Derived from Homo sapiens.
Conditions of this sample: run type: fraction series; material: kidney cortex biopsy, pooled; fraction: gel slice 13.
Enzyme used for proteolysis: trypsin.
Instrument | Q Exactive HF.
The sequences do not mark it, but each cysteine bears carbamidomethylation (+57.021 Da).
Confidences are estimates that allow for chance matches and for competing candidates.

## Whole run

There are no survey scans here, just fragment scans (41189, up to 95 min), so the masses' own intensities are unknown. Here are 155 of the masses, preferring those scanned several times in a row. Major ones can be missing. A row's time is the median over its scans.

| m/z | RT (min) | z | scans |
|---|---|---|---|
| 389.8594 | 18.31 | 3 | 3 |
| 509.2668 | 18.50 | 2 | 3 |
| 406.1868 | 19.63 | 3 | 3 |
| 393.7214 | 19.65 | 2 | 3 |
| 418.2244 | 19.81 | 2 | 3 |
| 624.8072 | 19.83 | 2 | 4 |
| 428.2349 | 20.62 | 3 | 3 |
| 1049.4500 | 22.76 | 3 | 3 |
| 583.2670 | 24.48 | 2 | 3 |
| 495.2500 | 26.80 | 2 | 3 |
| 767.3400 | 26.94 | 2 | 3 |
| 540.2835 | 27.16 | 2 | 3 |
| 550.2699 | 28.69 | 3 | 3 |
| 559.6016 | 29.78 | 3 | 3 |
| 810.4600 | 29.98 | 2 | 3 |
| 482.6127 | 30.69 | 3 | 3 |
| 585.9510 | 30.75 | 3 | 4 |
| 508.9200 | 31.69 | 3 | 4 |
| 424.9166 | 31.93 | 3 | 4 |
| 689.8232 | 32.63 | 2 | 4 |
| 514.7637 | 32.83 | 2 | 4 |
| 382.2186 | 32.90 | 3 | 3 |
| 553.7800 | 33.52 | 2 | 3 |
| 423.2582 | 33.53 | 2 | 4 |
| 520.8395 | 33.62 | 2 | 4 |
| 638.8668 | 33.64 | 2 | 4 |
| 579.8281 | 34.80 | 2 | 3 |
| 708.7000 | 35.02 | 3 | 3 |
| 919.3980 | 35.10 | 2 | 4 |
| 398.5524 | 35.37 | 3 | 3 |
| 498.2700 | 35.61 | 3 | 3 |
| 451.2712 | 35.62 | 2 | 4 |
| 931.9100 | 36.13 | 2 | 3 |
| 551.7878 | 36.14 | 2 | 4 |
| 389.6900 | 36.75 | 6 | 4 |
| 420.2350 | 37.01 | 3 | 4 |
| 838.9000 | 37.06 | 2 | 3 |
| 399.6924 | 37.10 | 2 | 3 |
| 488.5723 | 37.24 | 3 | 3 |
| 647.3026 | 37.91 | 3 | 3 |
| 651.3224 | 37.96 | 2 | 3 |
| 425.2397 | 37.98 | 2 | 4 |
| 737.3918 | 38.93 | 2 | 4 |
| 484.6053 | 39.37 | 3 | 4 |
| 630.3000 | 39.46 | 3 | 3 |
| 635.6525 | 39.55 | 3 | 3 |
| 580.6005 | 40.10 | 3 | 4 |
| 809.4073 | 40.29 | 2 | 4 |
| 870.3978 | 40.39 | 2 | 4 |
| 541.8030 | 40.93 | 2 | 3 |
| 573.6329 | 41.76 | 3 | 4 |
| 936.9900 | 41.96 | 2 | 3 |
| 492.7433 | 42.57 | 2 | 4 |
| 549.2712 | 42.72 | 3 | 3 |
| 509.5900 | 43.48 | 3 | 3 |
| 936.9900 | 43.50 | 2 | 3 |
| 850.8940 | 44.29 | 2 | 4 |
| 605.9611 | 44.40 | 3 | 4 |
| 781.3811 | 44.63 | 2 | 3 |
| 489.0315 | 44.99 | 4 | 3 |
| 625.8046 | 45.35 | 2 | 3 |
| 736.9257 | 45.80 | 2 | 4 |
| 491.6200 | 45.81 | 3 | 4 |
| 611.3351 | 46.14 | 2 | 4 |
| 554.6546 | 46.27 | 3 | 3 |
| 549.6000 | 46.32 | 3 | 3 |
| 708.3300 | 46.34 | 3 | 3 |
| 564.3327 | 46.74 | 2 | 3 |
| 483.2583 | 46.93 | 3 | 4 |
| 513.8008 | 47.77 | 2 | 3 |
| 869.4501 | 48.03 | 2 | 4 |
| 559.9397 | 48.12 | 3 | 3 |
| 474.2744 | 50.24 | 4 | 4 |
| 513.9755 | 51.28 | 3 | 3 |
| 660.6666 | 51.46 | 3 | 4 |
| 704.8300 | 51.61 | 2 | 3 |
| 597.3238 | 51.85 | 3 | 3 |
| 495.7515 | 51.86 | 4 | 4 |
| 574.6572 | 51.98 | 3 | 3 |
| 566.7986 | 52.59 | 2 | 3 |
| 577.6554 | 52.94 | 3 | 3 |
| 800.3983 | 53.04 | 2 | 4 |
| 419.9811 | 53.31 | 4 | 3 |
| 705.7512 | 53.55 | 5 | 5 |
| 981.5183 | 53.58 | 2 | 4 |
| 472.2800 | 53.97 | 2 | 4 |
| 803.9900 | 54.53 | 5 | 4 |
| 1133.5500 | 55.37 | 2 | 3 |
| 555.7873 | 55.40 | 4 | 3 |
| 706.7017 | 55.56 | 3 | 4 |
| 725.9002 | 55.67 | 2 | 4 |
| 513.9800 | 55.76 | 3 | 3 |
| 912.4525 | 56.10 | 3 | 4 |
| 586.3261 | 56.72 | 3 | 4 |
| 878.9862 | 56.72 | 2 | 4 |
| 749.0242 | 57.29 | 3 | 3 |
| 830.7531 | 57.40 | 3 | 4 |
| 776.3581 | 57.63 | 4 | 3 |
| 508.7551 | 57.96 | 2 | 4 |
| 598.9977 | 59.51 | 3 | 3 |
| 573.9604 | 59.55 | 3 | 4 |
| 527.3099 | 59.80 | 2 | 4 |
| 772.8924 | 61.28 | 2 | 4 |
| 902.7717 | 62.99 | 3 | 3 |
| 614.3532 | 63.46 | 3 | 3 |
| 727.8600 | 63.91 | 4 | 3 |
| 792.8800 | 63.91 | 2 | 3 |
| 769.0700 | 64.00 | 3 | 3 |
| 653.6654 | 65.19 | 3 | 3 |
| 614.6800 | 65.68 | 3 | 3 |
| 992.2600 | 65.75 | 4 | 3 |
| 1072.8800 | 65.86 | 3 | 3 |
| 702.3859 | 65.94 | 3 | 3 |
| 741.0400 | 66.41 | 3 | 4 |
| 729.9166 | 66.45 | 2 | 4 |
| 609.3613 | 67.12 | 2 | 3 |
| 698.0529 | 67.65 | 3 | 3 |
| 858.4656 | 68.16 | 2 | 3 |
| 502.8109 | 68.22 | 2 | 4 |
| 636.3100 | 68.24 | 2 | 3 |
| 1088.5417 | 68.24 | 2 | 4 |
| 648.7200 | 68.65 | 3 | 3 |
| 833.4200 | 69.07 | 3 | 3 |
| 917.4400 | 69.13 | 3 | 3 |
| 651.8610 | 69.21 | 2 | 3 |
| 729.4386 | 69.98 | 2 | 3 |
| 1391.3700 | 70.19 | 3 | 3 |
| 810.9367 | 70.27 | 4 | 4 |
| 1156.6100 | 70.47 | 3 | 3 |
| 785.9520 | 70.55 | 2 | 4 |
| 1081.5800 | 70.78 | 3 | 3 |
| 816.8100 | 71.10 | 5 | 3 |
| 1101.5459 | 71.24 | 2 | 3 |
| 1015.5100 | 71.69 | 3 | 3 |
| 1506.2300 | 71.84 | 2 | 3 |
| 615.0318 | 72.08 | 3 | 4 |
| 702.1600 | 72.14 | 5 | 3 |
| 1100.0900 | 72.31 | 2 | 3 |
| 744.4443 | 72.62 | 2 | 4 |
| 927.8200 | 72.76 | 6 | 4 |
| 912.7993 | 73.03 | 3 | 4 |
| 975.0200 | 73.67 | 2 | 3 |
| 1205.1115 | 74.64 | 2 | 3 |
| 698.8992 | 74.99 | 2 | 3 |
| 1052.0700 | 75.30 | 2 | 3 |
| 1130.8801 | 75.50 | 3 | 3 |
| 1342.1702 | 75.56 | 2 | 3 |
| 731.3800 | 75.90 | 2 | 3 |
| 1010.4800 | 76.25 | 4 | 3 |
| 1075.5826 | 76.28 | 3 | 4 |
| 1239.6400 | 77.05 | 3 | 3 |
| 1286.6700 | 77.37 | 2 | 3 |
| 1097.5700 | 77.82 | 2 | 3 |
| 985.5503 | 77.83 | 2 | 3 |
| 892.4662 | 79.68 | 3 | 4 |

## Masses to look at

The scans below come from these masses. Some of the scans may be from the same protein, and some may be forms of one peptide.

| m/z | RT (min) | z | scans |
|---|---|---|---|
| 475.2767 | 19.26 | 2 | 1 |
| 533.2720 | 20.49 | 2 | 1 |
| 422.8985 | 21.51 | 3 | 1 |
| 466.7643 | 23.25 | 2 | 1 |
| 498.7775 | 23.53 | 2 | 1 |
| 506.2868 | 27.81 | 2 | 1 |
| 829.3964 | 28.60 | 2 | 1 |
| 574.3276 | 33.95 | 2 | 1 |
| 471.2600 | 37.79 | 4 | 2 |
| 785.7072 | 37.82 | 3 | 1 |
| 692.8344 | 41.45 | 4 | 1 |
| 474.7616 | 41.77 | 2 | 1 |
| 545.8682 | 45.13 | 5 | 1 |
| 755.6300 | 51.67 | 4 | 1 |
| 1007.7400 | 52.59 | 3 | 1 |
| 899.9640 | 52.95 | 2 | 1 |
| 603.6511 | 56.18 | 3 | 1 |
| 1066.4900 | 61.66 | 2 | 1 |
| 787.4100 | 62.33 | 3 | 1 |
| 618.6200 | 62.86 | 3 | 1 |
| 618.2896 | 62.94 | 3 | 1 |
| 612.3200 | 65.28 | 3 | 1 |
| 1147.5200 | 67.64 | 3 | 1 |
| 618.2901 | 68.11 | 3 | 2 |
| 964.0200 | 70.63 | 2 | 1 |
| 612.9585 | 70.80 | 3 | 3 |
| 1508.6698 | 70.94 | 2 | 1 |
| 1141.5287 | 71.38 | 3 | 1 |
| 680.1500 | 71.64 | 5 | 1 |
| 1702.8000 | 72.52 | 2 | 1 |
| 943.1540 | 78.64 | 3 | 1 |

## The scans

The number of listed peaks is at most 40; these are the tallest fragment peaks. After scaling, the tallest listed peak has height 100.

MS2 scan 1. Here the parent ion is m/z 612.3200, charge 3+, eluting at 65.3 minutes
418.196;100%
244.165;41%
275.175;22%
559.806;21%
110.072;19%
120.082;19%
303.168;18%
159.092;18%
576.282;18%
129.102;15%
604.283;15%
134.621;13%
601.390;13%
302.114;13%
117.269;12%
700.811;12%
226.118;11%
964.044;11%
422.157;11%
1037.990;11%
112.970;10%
Ion assignments: immonium H = 110.072 | y1-18 = 129.102 | immonium W = 159.092 | internal-PQ = 226.118 | y2 = 244.165 | a2 = 275.175 | internal-DW = 302.114 | b2 = 303.168 | b3 = 418.196 | y10^2 = 559.806 | a4 = 576.282 | b4 = 604.283
Sequence: [Delta:H(2)C(2)]-LYDWIPQNDLLGHPK
Assignment confidence: uncertain

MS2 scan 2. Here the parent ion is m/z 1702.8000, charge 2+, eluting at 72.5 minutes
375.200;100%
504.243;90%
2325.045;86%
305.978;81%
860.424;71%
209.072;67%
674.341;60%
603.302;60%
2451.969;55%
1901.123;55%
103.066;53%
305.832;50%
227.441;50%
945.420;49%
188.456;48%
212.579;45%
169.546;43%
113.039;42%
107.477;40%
Ion assignments: y4 = 375.200 | y5 = 504.243 | y6 = 603.302 | y7 = 674.341 | y8 = 860.424
Sequence: VNYGQSTDINAFVGAVSLSCSDSGLWAVEGGNK as its M+2 isotope
Assignment confidence: outside chance
Alternatives: VN[Deamidated]YGQSTDINAFVGAVSLSCSDSGLWAVEGGNK as its M+1 isotope, outside chance; VNYGQSTDIN[Deamidated]AFVGAVSLSCSDSGLWAVEGGNK as its M+1 isotope, outside chance
The 1 Da shift has two readings: isotope or deamidation.

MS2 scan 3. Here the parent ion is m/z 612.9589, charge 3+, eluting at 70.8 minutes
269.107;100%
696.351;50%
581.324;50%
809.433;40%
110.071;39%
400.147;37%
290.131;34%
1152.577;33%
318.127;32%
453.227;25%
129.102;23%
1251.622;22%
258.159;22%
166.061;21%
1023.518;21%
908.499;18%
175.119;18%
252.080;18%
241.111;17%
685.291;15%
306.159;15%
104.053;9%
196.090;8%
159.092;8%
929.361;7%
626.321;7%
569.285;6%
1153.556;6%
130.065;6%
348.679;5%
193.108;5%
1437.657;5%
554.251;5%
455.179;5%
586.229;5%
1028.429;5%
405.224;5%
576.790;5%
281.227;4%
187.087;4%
Ion assignments: immonium M = 104.053 | immonium H = 110.071 | immonium W = 159.092 | y1 = 175.119 | a2 = 241.111 | b2 = 269.107 | internal-MW-28 = 290.131 | y2 = 306.159 | internal-MW = 318.127 | y5^2 = 348.679 | b3 = 400.147 | y6^2 = 405.224 | y3 = 453.227 | internal-HMWV = 554.251 | y9^2 = 576.790 | y4 = 581.324 | b4 = 586.229 | y10^2 = 626.321 | b5 = 685.291 | y5 = 696.351 | y6 = 809.433 | y7 = 908.499 | b7 = 929.361 | y8 = 1023.518 | b8 = 1028.429 | y9 = 1152.577 | y10 = 1251.622
Sequence: MHMWVEDVLDKFMR
Assignment confidence: secure

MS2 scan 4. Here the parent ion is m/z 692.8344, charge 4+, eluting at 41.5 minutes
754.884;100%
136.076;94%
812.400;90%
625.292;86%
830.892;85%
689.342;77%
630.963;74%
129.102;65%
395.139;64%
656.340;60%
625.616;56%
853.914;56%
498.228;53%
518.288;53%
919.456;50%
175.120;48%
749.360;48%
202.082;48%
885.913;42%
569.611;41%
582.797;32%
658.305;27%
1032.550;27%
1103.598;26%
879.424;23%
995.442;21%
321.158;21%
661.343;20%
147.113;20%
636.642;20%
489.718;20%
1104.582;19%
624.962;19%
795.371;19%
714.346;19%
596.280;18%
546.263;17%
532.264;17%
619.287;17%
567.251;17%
Ion assignments: -
Sequence: unknown

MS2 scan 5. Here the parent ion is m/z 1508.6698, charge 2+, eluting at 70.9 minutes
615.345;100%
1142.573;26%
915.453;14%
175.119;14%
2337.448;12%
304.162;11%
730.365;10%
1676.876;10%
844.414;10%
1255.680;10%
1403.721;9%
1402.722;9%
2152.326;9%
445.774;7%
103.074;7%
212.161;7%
Ion assignments: y1 = 175.119 | y2 = 304.162 | y5 = 615.345 | y6 = 730.365 | y7 = 844.414 | y8 = 915.453 | y10 = 1142.573 | y11 = 1255.680 | y12 = 1402.722 | y12 isotope = 1403.721
Sequence: SDFEENGSM[Oxidation]DNVCLFLNLANDPTIER
Assignment confidence: probable

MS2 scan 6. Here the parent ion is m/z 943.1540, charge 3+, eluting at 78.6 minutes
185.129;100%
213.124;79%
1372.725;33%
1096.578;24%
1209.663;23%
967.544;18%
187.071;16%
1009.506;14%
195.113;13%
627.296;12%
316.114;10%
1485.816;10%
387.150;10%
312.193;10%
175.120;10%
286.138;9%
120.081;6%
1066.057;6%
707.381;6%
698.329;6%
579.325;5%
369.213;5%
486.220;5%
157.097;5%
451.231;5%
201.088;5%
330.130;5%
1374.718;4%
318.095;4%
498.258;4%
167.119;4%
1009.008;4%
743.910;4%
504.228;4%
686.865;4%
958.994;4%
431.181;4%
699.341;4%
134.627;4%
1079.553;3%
Ion assignments: immonium F = 120.081 | internal-VG = 157.097 | y1 = 175.120 | a2 = 185.129 | internal-GE = 187.071 | b2-18 = 195.113 | internal-EA = 201.088 | b2 = 213.124 | internal-VGE = 286.138 | b3 = 312.193 | internal-GEE = 316.114 | internal-SDD = 318.095 | internal-EEA = 330.130 | b4 = 369.213 | internal-GEEA = 387.150 | internal-SDDL = 431.181 | y3 = 451.231 | b5 = 498.258 | y4 = 579.325 | b6 = 627.296 | y10^2 = 686.865 | b7 = 698.329 | y5 = 707.381 | y7 = 967.544 | y16^2 = 1009.008 | y8-17 = 1079.553 | y8 = 1096.578 | y9 = 1209.663 | y10 = 1372.725 | y11 = 1485.816
Sequence: [Acetyl]-AVVGEEALTSDDLLYLEFLQKFER
Assignment confidence: probable

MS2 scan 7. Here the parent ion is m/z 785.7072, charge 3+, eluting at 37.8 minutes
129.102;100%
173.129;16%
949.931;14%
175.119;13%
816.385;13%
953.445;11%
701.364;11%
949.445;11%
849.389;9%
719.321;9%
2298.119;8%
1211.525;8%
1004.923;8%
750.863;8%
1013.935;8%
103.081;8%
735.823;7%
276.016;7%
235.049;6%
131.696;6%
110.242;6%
Ion assignments: a2 = 173.129 | y1 = 175.119 | y6 = 701.364 | y12^2 = 735.823 | y7 = 816.385 | y14^2 = 849.389 | y16^2 = 949.445 | y8 = 953.445 | y17-18^2 = 1004.923 | y17^2 = 1013.935 | y10 = 1211.525
Sequence: SLKEAENLMQEEHDNQANVR
Assignment confidence: probable

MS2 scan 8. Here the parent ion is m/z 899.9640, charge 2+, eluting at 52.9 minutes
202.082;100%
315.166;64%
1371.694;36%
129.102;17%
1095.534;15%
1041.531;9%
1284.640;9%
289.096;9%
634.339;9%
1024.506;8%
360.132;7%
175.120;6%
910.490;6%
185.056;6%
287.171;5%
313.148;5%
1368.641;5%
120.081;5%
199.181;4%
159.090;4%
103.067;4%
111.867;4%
Ion assignments: y1-18 = 129.102 | b2-17 = 185.056 | b2 = 202.082 | a3 = 287.171 | b3 = 315.166 | y5 = 634.339 | y7 = 910.490 | y8-17 = 1024.506 | y8 = 1041.531 | y11 = 1284.640 | y12 = 1371.694
Sequence: SNLISGSVMYIEEKTK
Assignment confidence: probable

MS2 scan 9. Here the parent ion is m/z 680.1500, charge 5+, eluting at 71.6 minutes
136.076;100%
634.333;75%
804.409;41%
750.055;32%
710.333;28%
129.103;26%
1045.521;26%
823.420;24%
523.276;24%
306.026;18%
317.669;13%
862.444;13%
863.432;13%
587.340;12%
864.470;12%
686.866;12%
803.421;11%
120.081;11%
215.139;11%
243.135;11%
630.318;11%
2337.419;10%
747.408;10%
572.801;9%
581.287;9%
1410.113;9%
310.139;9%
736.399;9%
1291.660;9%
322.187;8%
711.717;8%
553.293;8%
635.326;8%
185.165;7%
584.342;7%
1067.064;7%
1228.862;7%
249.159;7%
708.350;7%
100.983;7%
Ion assignments: immonium F = 120.081 | immonium Y = 136.076 | a2 = 215.139 | b2 = 243.135 | internal-PPD = 310.139 | y2 = 322.187 | y8^2 = 523.276 | y9^2 = 572.801 | y4 = 587.340 | y10^2 = 630.318 | y11^2 = 686.866 | b7 = 710.333 | y17^3 = 711.717 | y12^2 = 736.399 | y18^3 = 750.055 | y6 = 803.421 | y19^3 = 804.409 | b8 = 823.420 | y14^2 = 864.470 | y17^2 = 1067.064
Sequence: IEPPDTGLYYDEYLKQVIDVLETDKHFR
Assignment confidence: probable

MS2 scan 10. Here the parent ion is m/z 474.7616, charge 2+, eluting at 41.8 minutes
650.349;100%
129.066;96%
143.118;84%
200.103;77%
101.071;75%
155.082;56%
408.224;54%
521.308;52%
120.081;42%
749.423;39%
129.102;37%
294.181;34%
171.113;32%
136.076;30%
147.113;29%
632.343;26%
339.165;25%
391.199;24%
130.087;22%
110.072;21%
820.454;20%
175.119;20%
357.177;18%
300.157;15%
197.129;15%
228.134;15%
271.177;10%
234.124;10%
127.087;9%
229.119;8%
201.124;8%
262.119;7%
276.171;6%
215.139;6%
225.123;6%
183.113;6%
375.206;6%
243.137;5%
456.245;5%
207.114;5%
Ion assignments: a2 = 101.071 | immonium F = 120.081 | b2 = 129.066 | y1-18 = 129.102 | y1-17 = 130.087 | internal-AV-28 = 143.118 | y1 = 147.113 | internal-AV = 171.113 | b3 = 200.103 | internal-VE-28 = 201.124 | internal-IN = 228.134 | internal-VE = 229.119 | internal-NF-28 = 234.124 | internal-NF = 262.119 | y2-18 = 276.171 | y2 = 294.181 | internal-AVE = 300.157 | internal-EIN-18 = 339.165 | internal-EIN = 357.177 | y3-17 = 391.199 | y3 = 408.224 | internal-VEIN = 456.245 | y4 = 521.308 | y5-18 = 632.343 | y5 = 650.349 | y6 = 749.423 | y7 = 820.454
Sequence: GAAVEINFK
Assignment confidence: secure

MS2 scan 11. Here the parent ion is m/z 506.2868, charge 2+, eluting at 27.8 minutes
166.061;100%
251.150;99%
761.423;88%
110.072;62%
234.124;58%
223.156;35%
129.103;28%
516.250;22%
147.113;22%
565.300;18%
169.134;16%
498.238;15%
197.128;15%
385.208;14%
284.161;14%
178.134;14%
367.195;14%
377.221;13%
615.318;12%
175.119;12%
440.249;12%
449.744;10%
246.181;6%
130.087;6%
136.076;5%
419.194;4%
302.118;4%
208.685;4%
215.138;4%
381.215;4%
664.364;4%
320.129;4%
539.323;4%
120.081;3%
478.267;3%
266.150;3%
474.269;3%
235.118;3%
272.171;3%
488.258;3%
Ion assignments: immonium H = 110.072 | y1-18 = 129.103 | y1-17 = 130.087 | y1 = 147.113 | internal-PV-28 = 169.134 | internal-PV = 197.128 | a2 = 223.156 | internal-HP = 235.118 | y2 = 246.181 | b2 = 251.150 | internal-PVS-18 = 266.150 | internal-PVS = 284.161 | internal-STM-18 = 302.118 | internal-STM = 320.129 | y3 = 377.221 | y7^2 = 381.215 | internal-PVST = 385.208 | internal-VSTM = 419.194 | y8^2 = 449.744 | y4 = 478.267 | internal-PVSTM = 516.250 | y5 = 565.300 | internal-PVSTMV = 615.318 | y6 = 664.364 | y7 = 761.423
Sequence: IHPVSTMVK
Assignment confidence: secure

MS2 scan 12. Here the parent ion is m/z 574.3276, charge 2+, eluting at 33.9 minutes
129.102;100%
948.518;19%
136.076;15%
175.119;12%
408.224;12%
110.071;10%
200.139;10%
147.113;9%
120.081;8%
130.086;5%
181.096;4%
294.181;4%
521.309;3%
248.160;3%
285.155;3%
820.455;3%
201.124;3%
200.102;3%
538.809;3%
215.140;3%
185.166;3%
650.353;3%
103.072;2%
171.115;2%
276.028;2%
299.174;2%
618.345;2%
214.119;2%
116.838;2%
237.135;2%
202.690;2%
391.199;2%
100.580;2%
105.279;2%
Compared with scan 10, the neutral mass is about 199.13 Da heavier. Recurring here: that scan's y1, y2, y3, y4, y5 and y7.
Ion assignments: immonium F = 120.081 | y1-18 = 129.102 | y1-17 = 130.086 | y1 = 147.113 | internal-GAA = 200.102 | b2 = 200.139 | y2 = 294.181 | internal-GAAV = 299.174 | y3-17 = 391.199 | y3 = 408.224 | y4 = 521.309 | y10^2 = 538.809 | y5 = 650.353 | y7 = 820.455 | y9 = 948.518
Sequence: AKGAAVEINFK
Assignment confidence: secure

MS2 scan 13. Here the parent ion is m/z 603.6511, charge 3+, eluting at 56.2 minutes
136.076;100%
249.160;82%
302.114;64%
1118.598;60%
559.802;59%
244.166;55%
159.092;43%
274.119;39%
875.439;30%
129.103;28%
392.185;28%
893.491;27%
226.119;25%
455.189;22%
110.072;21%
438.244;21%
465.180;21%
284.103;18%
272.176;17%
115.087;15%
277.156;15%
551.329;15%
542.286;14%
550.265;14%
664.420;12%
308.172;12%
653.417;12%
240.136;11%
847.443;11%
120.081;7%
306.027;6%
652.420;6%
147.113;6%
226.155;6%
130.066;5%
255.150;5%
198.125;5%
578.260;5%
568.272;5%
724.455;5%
Ion assignments: immonium H = 110.072 | y1-18 = 129.103 | immonium Y = 136.076 | y1 = 147.113 | immonium W = 159.092 | internal-PQ-28 = 198.125 | internal-PQ = 226.119 | y2-18 = 226.155 | y2 = 244.166 | a2 = 249.160 | internal-DW-28 = 274.119 | b2 = 277.156 | internal-DW = 302.114 | internal-LGH = 308.172 | b3 = 392.185 | y4 = 438.244 | internal-PQND = 455.189 | internal-YDW = 465.180 | a4 = 550.265 | y5 = 551.329 | y10^2 = 559.802 | internal-PQNDL = 568.272 | b4 = 578.260 | y6 = 664.420 | y8 = 893.491 | y10 = 1118.598
Sequence: LYDWIPQNDLLGHPK
Assignment confidence: secure

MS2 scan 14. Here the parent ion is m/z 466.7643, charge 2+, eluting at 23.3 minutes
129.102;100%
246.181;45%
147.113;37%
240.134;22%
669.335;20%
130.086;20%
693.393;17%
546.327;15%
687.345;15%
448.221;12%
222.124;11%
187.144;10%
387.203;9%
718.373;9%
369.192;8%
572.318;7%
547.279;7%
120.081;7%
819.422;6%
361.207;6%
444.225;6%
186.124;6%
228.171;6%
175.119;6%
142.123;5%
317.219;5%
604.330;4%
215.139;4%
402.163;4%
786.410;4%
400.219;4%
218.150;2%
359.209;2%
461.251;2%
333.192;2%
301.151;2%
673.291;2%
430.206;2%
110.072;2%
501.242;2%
Ion assignments: immonium F = 120.081 | y1-18 = 129.102 | y1-17 = 130.086 | y1 = 147.113 | internal-GK = 186.124 | b2-18 = 222.124 | y2-18 = 228.171 | b2 = 240.134 | y2 = 246.181 | internal-GKD = 301.151 | internal-KFG = 333.192 | a3 = 359.209 | y3 = 361.207 | b3-18 = 369.192 | b3 = 387.203 | internal-GKDV = 400.219 | b4 = 444.225 | internal-FGKD = 448.221 | y5 = 546.327 | b5 = 572.318 | b6-18 = 669.335 | b6 = 687.345 | y6 = 693.393 | b7 = 786.410
Sequence: [Gln->pyro-Glu]-QKFGKDVK
Assignment confidence: secure

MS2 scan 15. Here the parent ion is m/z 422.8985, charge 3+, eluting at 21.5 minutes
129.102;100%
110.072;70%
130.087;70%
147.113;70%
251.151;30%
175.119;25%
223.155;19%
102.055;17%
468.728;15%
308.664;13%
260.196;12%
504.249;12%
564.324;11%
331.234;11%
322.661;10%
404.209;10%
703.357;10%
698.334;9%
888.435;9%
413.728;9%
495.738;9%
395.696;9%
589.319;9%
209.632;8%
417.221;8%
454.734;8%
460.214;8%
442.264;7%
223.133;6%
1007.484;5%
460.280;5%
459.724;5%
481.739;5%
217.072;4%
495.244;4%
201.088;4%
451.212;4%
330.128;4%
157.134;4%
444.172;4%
Ion assignments: immonium E = 102.055 | immonium H = 110.072 | y1-18 = 129.102 | y1-17 = 130.087 | y1 = 147.113 | internal-EA = 201.088 | b4-18^2 = 209.632 | a2 = 223.155 | b2 = 251.151 | y2 = 260.196 | internal-EEA = 330.128 | y3 = 331.234 | b7-17^2 = 395.696 | b7^2 = 404.209 | precursor-17^3 = 417.221 | y4-18 = 442.264 | internal-NEEA = 444.172 | b8-18^2 = 459.724 | b8-17^2 = 460.214 | y4 = 460.280 | b8^2 = 468.728 | b9-18^2 = 495.244 | b9-17^2 = 495.738 | b9^2 = 504.249 | b5 = 564.324 | y5 = 589.319 | y6 = 703.357 | y8 = 888.435 | b9 = 1007.484
Sequence: HLKGQNEEALK
Assignment confidence: secure

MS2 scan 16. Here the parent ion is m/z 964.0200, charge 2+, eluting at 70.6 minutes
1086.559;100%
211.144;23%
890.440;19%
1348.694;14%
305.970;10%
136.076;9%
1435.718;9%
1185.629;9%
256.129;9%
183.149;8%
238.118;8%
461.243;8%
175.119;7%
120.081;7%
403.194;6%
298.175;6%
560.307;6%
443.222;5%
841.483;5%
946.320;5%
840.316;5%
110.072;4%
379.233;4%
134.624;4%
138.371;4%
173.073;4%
Ion assignments: immonium Y = 136.076 | y1 = 175.119 | a2 = 183.149 | b2 = 211.144 | internal-PLS = 298.175 | b4 = 379.233 | internal-PLSYV = 560.307 | b8 = 841.483 | y8 = 890.440 | y10 = 1086.559 | y11 = 1185.629 | y12 = 1348.694 | y13 = 1435.718
Sequence: LPAPLSYVPVPMTGLTDR
Assignment confidence: probable

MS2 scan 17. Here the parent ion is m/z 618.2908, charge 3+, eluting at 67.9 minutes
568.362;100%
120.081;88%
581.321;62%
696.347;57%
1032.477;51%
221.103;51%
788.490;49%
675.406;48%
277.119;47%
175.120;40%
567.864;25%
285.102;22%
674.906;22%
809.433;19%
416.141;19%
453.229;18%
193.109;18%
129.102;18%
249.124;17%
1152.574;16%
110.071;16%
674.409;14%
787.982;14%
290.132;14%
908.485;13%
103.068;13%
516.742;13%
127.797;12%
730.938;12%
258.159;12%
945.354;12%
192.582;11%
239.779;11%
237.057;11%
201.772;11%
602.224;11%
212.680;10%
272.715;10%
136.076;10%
Compared with scan 3, the neutral mass is about 16.00 Da heavier. Recurring here: scan 3's y1, y3, y4, y5, y6, y7 and y9. Shifted by that mass: that scan's b2 to 285.102, b3 to 416.141, b4 to 602.224, b7 to 945.354.
Ion assignments: immonium H = 110.071 | immonium F = 120.081 | y1 = 175.120 | b2-64 = 221.103 | b2 = 285.102 | b3 = 416.141 | y3 = 453.229 | y4 = 581.321 | b4 = 602.224 | y5 = 696.347 | y6 = 809.433 | y7 = 908.485 | b7 = 945.354 | y9 = 1152.574
Sequence: M[Oxidation]HMWVEDVLDKFMR
Assignment confidence: secure

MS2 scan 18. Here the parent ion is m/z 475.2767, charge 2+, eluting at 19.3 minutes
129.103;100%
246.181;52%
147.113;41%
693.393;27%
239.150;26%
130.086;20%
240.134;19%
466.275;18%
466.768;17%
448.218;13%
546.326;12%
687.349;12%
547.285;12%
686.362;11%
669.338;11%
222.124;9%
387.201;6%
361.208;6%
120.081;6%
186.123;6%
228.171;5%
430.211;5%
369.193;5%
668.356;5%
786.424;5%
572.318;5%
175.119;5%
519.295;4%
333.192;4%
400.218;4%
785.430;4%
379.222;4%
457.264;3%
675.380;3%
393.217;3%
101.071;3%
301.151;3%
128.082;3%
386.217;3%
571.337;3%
Compared with scan 14, this peptide measures about 17.02 Da heavier. Shared peaks include scan 14's y1, y2, y3, y5 and y6.
Ion assignments: a1 = 101.071 | immonium F = 120.081 | y1-18 = 129.103 | y1-17 = 130.086 | y1 = 147.113 | internal-GK = 186.123 | b4-18^2 = 222.124 | y2-18 = 228.171 | b2-18 = 239.150 | b2-17 = 240.134 | y2 = 246.181 | internal-GKD = 301.151 | internal-KFG = 333.192 | y3 = 361.208 | b3-18 = 386.217 | b3-17 = 387.201 | b7-18^2 = 393.217 | internal-GKDV = 400.218 | internal-FGKD = 448.218 | precursor-18^2 = 466.275 | precursor-17^2 = 466.768 | y5 = 546.326 | b5-18 = 571.337 | b5-17 = 572.318 | y6-18 = 675.380 | b6-18 = 686.362 | b6-17 = 687.349 | y6 = 693.393 | b7-18 = 785.430
Sequence: QKFGKDVK
Assignment confidence: secure

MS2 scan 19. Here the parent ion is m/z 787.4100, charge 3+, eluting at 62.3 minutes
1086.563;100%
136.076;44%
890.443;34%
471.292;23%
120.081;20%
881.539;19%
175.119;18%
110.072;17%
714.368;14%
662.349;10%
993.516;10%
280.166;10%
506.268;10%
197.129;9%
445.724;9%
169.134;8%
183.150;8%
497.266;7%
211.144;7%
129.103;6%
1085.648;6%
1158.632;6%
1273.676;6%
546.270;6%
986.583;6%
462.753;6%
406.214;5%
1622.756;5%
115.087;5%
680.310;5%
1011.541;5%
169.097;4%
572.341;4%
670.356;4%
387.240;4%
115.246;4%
Ion assignments: immonium Y = 136.076 | internal-PA = 169.097 | internal-VP-28 = 169.134 | y1 = 175.119 | internal-LP-28 = 183.150 | internal-VP = 197.129 | internal-LP = 211.144 | b8^2 = 406.214 | y8^2 = 445.724 | b9^2 = 462.753 | b10-18^2 = 497.266 | b10^2 = 506.268 | b5 = 546.270 | y6 = 662.349 | b7 = 714.368 | y8 = 890.443 | b10-18 = 993.516 | b10 = 1011.541 | y10 = 1086.563 | b12 = 1273.676
Sequence: SCGKLPAPLSYVPVPMTGLTDR as its M+1 isotope
Assignment confidence: probable

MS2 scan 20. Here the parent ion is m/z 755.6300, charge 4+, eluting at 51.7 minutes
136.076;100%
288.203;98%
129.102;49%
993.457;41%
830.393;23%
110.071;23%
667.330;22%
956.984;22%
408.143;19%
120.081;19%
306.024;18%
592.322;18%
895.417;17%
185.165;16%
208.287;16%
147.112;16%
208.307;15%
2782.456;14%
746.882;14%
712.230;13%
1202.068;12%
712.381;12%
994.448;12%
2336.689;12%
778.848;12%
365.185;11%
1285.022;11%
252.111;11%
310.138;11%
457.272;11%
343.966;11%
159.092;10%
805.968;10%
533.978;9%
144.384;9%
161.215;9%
Ion assignments: immonium H = 110.071 | y1-18 = 129.102 | immonium Y = 136.076 | y1 = 147.112 | internal-PPD = 310.138 | internal-YDE = 408.143 | b5 = 592.322 | y5 = 667.330 | y6 = 830.393 | b18^2 = 956.984 | y7 = 993.457
Sequence: VQNIHPVESAKIEPPDTGLYYDEYLK as its M+1 isotope
Assignment confidence: uncertain

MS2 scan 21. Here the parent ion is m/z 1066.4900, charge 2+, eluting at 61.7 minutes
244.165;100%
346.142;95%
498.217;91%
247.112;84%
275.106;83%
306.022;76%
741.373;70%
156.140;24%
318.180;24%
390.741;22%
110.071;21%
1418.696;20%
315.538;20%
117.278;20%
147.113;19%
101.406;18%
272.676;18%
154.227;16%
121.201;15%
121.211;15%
Ion assignments: -
Sequence: not identified

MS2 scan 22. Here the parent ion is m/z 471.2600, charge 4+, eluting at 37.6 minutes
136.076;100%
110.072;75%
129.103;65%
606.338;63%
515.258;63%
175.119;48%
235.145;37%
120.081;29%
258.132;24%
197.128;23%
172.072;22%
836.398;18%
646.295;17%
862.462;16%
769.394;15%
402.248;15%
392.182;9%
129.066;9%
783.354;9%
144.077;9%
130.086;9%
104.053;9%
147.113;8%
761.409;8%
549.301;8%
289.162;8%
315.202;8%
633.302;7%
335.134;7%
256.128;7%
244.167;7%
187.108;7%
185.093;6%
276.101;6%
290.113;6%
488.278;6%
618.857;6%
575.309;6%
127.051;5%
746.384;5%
Ion assignments: immonium M = 104.053 | immonium H = 110.072 | immonium F = 120.081 | y1 = 175.119 | internal-PSA = 256.128 | y4^2 = 258.132 | y6^2 = 392.182 | y4 = 515.258 | b11^2 = 618.857 | y5 = 646.295 | y6 = 783.354
Sequence: KPSALKFEVVHMPQDR
Assignment confidence: probable

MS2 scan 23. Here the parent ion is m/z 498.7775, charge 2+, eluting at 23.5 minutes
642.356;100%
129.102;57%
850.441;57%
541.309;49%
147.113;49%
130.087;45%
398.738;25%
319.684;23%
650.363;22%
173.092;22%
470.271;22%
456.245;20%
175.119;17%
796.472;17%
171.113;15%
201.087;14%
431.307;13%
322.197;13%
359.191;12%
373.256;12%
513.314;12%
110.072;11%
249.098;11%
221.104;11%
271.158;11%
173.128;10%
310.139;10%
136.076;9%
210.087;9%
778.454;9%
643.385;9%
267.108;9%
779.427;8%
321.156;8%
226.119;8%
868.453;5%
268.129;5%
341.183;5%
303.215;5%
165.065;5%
Ion assignments: y1-18 = 129.102 | y1-17 = 130.087 | y1 = 147.113 | a2 = 173.092 | b2 = 201.087 | b5^2 = 271.158 | internal-PPD = 310.139 | b6^2 = 319.684 | y3-18 = 341.183 | y3 = 359.191 | y7^2 = 398.738 | y4 = 456.245 | b4 = 470.271 | a5 = 513.314 | b5 = 541.309 | y7-18 = 778.454 | y7 = 796.472 | b8 = 850.441
Sequence: AELRAPPDK
Assignment confidence: secure

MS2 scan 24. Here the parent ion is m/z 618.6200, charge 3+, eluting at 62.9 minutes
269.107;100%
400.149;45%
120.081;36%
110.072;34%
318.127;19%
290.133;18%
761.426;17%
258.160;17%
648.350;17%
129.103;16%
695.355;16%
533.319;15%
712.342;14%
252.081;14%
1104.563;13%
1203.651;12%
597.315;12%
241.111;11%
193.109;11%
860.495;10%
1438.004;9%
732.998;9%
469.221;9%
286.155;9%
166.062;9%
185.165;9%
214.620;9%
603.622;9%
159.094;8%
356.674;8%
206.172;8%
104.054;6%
Ion assignments: immonium M = 104.054 | immonium H = 110.072 | immonium F = 120.081 | immonium W = 159.094 | a2 = 241.111 | internal-WV-28 = 258.160 | b2 = 269.107 | internal-WV = 286.155 | internal-MW-28 = 290.133 | internal-MW = 318.127 | y5^2 = 356.674 | b3 = 400.149 | y3 = 469.221 | y4-64 = 533.319 | y4 = 597.315 | y5 = 712.342 | y6-64 = 761.426 | y7-64 = 860.495 | y9-64 = 1104.563
Sequence: MHMWVEDVLDKFM[Oxidation]R as its M+1 isotope
Assignment confidence: probable

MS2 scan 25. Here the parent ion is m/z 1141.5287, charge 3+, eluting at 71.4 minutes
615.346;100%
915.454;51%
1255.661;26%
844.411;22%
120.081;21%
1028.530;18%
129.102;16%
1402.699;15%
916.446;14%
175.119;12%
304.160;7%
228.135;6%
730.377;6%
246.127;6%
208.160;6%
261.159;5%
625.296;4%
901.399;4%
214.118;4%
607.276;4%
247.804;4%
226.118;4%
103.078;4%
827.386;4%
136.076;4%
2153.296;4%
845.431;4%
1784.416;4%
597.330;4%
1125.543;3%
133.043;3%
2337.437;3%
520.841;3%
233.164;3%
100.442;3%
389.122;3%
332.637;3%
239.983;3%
Relative to scan 5, this peptide measures about 406.24 Da heavier. The peaks in common include scan 5's y1, y2, y5, y6, y7, y8 and y11.
Ion assignments: immonium F = 120.081 | immonium C(cam) = 133.043 | y1 = 175.119 | internal-NV = 214.118 | internal-LN = 228.135 | internal-LF-28 = 233.164 | internal-LF = 261.159 | y2 = 304.160 | y5-18 = 597.330 | b5-18 = 607.276 | y5 = 615.346 | b5 = 625.296 | y6 = 730.377 | y7-17 = 827.386 | y7 = 844.411 | b7 = 901.399 | y8 = 915.454 | y9 = 1028.530 | y10-17 = 1125.543 | y11 = 1255.661
Sequence: FFKSDFEENGSMDNVCLFLNLANDPTIER
Assignment confidence: probable

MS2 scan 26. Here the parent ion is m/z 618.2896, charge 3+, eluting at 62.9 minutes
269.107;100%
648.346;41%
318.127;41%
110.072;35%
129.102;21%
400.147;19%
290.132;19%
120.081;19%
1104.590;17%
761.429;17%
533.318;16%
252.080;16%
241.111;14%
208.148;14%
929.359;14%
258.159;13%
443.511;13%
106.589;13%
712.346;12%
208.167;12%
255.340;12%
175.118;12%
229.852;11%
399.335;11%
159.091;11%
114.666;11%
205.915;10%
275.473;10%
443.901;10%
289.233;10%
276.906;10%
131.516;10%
Compared with scan 3, the neutral mass is about 15.99 Da heavier. The peaks in common include that scan's b2, b3, b7 and y1. Moved by the same mass: scan 3's y5 to 712.346.
Ion assignments: immonium H = 110.072 | immonium F = 120.081 | immonium W = 159.091 | y1 = 175.118 | a2 = 241.111 | b2 = 269.107 | b3 = 400.147 | y4-64 = 533.318 | y5-64 = 648.346 | y5 = 712.346 | y6-64 = 761.429 | b7 = 929.359
Sequence: MHMWVEDVLDKFM[Oxidation]R
Assignment confidence: probable

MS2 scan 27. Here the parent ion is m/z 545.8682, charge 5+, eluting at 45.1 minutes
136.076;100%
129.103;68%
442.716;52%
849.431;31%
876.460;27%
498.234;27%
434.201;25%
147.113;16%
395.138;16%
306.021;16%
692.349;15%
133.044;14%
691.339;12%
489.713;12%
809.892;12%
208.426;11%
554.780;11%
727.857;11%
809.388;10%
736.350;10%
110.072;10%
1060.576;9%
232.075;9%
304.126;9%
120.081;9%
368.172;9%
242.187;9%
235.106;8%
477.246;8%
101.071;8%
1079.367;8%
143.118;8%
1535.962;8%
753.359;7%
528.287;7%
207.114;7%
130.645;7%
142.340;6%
Ion assignments: immonium Q = 101.071 | immonium H = 110.072 | y1-18 = 129.103 | immonium C(cam) = 133.044 | immonium Y = 136.076 | y1 = 147.113 | internal-YA-28 = 207.114 | internal-AC = 232.075 | internal-YA = 235.106 | b7-18^2 = 368.172 | internal-YAC = 395.138 | b8^2 = 434.201 | y4 = 477.246 | b9-17^2 = 489.713 | b9^2 = 498.234 | b10^2 = 554.780 | y6 = 691.339 | y12^2 = 692.349 | y13^2 = 727.857 | b7 = 753.359 | y14^2 = 809.388 | y14^2 isotope = 809.892 | y8 = 876.460 | y10 = 1060.576
Sequence: KDHADVSNQLYACYAIGKDVQAMK
Assignment confidence: probable

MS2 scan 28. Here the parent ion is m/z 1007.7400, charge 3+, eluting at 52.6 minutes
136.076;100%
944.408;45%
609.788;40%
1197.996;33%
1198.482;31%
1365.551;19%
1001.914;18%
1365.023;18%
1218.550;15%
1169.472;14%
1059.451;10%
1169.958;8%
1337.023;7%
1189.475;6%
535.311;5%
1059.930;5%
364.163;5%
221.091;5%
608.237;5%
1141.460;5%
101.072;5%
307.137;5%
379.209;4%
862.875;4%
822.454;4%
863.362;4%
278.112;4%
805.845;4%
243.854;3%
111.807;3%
Ion assignments: -
Sequence: unknown

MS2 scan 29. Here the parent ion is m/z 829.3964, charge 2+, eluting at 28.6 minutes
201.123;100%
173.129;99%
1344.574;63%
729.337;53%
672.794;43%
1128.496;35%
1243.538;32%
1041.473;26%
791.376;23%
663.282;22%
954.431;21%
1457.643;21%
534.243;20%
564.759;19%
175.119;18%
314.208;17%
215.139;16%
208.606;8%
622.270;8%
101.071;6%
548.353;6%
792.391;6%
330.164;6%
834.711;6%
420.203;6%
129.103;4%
Ion assignments: -
Sequence: unassigned

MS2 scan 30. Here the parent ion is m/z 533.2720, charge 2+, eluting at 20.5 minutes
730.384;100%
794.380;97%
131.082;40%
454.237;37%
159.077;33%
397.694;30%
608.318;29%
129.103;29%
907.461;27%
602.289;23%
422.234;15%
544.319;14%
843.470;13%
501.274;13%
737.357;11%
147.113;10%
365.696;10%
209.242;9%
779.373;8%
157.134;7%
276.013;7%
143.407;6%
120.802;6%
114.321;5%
Ion assignments: y1-18 = 129.103 | a2 = 131.082 | y1 = 147.113 | b2 = 159.077 | y7-64^2 = 365.696 | y7^2 = 397.694 | y8-64^2 = 422.234 | y8^2 = 454.237 | precursor-64^2 = 501.274 | y5-64 = 544.319 | y5 = 608.318 | y7-64 = 730.384 | y6 = 737.357 | y7 = 794.380 | y8-64 = 843.470 | y8 = 907.461
Sequence: SAIGEGM[Oxidation]TRK
Assignment confidence: secure

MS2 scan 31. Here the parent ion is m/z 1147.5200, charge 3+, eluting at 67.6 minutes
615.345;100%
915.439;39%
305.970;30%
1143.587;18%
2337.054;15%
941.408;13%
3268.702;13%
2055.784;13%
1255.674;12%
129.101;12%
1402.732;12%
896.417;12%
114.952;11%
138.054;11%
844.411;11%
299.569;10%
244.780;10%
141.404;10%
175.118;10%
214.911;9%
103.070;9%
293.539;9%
Ion assignments: y1 = 175.118 | y5 = 615.345 | y7 = 844.411 | y8 = 915.439 | y11 = 1255.674 | y12 = 1402.732
Sequence: FFKSDFEEN[Deamidated]GSM[Oxidation]DNVCLFLNLANDPTIER as its M+1 isotope
Assignment confidence: uncertain
Alternatives: FFKSDFEENGSM[Oxidation]DN[Deamidated]VCLFLNLANDPTIER as its M+1 isotope, outside chance; FFKSDFEENGSM[Oxidation]DNVCLFLNLANDPTIER as its M+2 isotope, outside chance
The 1 Da shift has two readings: isotope or deamidation.

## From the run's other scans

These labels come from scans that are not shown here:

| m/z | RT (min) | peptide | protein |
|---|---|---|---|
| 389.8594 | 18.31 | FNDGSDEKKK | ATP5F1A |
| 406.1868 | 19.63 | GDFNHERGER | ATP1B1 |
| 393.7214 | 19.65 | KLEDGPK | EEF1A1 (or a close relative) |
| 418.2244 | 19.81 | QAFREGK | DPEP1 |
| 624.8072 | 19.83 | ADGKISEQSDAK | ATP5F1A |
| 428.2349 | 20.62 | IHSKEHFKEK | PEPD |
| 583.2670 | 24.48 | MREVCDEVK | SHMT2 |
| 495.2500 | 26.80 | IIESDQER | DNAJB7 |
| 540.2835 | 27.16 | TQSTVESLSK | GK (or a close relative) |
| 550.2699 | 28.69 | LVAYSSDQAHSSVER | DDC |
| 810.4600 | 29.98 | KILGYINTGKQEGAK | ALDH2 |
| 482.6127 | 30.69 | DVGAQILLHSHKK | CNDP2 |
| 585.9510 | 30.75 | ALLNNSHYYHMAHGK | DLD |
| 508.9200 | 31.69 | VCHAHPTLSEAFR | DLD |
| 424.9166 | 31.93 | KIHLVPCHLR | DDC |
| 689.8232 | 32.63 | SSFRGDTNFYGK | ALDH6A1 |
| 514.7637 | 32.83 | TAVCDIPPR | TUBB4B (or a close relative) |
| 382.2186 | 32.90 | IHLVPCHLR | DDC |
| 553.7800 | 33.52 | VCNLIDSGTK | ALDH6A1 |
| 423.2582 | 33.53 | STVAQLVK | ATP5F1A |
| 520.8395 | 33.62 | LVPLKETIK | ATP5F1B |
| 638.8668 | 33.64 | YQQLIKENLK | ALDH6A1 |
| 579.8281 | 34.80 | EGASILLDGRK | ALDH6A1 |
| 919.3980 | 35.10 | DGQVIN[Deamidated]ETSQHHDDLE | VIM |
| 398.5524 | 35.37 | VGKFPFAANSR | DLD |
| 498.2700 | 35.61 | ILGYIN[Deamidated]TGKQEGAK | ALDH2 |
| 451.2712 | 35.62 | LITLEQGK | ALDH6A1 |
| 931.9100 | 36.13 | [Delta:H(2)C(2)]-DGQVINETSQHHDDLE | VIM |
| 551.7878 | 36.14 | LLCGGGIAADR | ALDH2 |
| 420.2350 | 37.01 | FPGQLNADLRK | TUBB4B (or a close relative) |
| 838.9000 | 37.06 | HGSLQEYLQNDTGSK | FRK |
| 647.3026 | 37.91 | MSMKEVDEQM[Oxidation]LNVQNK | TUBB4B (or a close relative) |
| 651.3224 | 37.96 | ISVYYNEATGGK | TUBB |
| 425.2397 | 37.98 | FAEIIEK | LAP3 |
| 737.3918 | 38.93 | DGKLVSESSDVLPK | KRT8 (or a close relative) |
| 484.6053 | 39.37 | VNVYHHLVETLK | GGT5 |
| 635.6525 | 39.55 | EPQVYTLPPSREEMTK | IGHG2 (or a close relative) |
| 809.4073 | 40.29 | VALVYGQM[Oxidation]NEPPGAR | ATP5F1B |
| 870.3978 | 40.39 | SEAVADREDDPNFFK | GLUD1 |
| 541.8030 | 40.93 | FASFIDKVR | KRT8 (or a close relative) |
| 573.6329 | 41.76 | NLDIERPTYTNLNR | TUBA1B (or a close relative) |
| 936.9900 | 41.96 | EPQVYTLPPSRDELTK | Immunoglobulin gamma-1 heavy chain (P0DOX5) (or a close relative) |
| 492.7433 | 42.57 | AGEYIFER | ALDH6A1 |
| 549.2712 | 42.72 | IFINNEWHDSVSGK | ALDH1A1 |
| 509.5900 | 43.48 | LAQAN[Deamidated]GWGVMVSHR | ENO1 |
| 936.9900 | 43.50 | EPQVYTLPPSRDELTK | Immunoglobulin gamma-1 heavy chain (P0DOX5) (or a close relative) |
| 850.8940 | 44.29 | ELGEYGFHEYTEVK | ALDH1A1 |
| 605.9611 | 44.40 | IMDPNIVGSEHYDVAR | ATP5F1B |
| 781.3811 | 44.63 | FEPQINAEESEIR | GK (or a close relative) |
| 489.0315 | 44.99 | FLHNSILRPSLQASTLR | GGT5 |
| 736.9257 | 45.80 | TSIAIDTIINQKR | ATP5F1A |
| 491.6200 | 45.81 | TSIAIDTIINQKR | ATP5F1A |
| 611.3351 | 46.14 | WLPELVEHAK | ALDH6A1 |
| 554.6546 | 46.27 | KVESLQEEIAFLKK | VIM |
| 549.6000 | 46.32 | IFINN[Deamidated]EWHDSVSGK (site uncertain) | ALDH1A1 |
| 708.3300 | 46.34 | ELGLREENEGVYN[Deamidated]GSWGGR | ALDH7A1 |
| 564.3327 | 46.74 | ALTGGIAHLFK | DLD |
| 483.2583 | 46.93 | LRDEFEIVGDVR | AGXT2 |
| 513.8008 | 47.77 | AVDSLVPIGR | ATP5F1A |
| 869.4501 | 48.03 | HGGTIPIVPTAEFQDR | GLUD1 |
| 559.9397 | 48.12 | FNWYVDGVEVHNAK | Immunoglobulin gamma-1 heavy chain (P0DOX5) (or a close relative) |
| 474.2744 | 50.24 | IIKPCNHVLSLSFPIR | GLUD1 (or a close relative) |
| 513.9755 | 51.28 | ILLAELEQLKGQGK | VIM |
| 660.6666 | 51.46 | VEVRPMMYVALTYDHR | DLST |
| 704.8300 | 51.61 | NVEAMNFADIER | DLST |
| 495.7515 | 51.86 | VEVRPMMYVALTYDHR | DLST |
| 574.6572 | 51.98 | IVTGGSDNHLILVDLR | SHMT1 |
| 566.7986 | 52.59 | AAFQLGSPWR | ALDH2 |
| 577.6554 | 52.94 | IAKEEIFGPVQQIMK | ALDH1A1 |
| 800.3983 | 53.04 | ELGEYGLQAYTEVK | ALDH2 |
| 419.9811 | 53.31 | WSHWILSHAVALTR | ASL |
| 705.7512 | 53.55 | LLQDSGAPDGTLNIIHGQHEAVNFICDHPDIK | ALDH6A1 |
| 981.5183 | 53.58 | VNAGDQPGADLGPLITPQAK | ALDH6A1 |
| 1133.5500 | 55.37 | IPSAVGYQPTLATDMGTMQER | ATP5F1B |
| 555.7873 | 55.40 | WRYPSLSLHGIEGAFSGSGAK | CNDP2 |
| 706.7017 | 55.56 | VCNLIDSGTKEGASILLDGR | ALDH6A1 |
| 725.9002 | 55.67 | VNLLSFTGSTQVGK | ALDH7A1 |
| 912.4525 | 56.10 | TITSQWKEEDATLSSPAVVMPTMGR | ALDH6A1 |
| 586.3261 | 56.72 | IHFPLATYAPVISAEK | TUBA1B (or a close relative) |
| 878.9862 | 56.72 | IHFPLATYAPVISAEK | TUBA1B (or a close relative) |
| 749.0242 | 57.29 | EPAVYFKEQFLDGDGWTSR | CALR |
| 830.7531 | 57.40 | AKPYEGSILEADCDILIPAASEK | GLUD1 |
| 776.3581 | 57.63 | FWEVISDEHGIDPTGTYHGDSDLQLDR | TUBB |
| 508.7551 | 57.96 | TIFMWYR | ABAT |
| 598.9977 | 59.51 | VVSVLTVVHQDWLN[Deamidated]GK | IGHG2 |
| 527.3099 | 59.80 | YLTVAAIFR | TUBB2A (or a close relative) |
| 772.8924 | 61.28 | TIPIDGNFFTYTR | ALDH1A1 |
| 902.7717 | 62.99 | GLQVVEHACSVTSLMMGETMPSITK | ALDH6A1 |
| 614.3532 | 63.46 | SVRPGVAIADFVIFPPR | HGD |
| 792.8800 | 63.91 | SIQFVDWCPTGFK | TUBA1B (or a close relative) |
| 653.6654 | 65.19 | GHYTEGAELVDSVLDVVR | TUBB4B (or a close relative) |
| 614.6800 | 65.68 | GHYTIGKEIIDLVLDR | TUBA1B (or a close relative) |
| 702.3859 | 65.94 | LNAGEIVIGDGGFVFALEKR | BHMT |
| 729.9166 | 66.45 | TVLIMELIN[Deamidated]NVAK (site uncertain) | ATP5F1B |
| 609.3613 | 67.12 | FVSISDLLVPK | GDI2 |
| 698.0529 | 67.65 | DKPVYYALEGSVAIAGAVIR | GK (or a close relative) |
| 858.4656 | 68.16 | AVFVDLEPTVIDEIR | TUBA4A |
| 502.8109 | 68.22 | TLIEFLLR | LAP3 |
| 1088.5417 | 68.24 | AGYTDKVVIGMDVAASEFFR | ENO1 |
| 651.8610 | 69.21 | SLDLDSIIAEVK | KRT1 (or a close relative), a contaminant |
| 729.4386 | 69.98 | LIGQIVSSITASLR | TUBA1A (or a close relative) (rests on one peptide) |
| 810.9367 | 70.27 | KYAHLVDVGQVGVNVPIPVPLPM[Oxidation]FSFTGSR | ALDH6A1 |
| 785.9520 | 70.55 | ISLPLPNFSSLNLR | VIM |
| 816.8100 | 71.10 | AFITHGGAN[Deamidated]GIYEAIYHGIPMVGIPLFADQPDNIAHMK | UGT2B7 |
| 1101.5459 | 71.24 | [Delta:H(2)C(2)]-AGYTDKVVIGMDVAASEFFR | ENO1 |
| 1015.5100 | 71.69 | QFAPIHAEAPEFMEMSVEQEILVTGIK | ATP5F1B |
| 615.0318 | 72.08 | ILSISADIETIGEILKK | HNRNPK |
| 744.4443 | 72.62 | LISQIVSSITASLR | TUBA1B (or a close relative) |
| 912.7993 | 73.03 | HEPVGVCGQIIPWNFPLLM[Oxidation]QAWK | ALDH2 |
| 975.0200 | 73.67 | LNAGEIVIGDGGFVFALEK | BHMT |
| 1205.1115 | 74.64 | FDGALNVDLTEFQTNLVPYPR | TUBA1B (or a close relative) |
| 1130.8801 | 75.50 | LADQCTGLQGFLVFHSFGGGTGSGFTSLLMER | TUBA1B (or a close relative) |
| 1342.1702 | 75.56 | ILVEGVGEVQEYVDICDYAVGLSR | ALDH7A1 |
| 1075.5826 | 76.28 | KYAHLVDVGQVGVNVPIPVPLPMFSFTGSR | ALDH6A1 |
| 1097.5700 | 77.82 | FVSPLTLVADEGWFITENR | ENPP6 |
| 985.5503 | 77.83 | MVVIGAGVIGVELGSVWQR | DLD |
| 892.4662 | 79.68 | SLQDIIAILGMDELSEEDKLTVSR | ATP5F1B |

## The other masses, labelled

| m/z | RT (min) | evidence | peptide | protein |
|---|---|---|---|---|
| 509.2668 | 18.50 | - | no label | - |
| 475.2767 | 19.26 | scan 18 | QKFGKDVK | PCYOX1 |
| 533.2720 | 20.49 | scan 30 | SAIGEGM[Oxidation]TRK | ATP6V1B2 (or a close relative) |
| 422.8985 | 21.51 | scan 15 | HLKGQNEEALK | IFIT1 |
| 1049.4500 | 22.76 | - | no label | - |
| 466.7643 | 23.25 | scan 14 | [Gln->pyro-Glu]-QKFGKDVK | PCYOX1 |
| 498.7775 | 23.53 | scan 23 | AELRAPPDK | PCYOX1 |
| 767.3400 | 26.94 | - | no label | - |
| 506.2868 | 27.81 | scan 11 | IHPVSTMVK | LDHB |
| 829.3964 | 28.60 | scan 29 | no label | - |
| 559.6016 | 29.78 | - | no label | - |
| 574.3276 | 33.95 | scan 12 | AKGAAVEINFK | UGT2A3 |
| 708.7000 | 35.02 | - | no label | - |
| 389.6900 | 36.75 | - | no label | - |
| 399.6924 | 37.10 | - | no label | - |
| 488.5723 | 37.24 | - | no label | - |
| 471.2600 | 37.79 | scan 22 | KPSALKFEVVHMPQDR | UGT2A3 |
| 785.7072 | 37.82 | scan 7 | SLKEAENLMQEEHDNQANVR | IFIT1 |
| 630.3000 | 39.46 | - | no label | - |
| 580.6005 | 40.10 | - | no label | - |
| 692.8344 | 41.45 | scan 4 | no label | - |
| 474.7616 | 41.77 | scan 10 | GAAVEINFK | UGT2A3 |
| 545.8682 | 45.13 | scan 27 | KDHADVSNQLYACYAIGKDVQAMK | ATP6V1B2 |
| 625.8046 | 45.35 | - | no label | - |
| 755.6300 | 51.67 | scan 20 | VQNIHPVESAKIEPPDTGLYYDEYLK as its M+1 isotope (uncertain) | NUCB2, if the peptide is right |
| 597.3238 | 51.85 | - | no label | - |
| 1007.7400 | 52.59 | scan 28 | no label | - |
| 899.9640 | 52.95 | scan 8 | SNLISGSVMYIEEKTK | PCYOX1 |
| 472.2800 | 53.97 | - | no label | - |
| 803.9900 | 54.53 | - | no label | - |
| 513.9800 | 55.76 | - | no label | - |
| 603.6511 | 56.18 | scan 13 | LYDWIPQNDLLGHPK | UGT2A3 |
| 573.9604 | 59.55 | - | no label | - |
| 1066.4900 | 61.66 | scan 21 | no label | - |
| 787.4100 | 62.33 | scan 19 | SCGKLPAPLSYVPVPMTGLTDR as its M+1 isotope | UGT2A3 |
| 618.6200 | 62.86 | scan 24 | MHMWVEDVLDKFM[Oxidation]R as its M+1 isotope | PCYOX1 |
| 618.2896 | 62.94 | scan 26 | MHMWVEDVLDKFM[Oxidation]R | PCYOX1 |
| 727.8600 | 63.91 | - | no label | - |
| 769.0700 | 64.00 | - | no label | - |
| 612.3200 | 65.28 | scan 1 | [Delta:H(2)C(2)]-LYDWIPQNDLLGHPK (only a guess) | UGT2A3, if the peptide is right |
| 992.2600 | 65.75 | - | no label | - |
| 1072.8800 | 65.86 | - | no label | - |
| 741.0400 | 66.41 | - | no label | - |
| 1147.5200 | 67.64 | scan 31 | FFKSDFEEN[Deamidated]GSM[Oxidation]DNVCLFLNLANDPTIER as its M+1 isotope (only a guess) | ATP6V1B2, if the peptide is right |
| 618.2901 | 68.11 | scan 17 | M[Oxidation]HMWVEDVLDKFMR | PCYOX1 |
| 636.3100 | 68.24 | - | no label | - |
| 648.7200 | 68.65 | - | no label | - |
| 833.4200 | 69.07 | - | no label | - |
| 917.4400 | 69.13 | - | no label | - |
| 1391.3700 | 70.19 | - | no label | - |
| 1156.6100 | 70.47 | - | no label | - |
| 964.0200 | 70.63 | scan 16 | LPAPLSYVPVPMTGLTDR | UGT2A3 |
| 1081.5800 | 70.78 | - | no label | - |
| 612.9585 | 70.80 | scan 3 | MHMWVEDVLDKFMR | PCYOX1 |
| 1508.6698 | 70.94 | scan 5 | SDFEENGSM[Oxidation]DNVCLFLNLANDPTIER | ATP6V1B2 |
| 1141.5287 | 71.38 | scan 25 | FFKSDFEENGSMDNVCLFLNLANDPTIER | ATP6V1B2 |
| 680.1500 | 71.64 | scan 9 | IEPPDTGLYYDEYLKQVIDVLETDKHFR | NUCB2 |
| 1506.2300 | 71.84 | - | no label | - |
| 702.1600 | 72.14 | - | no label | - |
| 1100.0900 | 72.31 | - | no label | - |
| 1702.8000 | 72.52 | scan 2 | VNYGQSTDINAFVGAVSLSCSDSGLWAVEGGNK as its M+2 isotope (only a guess) | PCYOX1, if the peptide is right |
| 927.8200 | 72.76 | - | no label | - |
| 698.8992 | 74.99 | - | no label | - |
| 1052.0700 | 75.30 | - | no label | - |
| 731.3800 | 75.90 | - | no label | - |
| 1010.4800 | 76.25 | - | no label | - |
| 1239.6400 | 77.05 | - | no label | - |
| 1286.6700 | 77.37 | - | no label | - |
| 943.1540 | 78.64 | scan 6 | [Acetyl]-AVVGEEALTSDDLLYLEFLQKFER | ATP6V1B2 |

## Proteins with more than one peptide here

- Scans 3, 8, 14, 17, 18, 23, 24 and 26: 4 peptides of Prenylcysteine oxidase 1 (PCYOX1, Q9UHG3). These scans cover residues 28-36, 55-62, 152-165 and 267-282 of its 505 residues. Scan 2 may belong here too.
- Scans 5, 6, 25, 27 and 30: 5 peptides of V-type proton ATPase subunit B, brain isoform (ATP6V1B2, P21281). These scans cover residues 243-271 and 404-460 of its 511 residues. 1 of the peptides could also come from a close relative. Scan 31 may belong here too.
- Scans 7 and 15: 2 peptides of Antiviral innate immune response effector IFIT1 (IFIT1, P09914). These scans cover residues 63-93 of its 478 residues.
- Scans 10, 12, 13, 16, 19 and 22: 6 peptides of UDP-glucuronosyltransferase 2A3 (UGT2A3, Q6UWM9). These scans cover residues 68-83, 181-202, 351-365 and 406-416 of its 527 residues. Scan 1 may belong here too.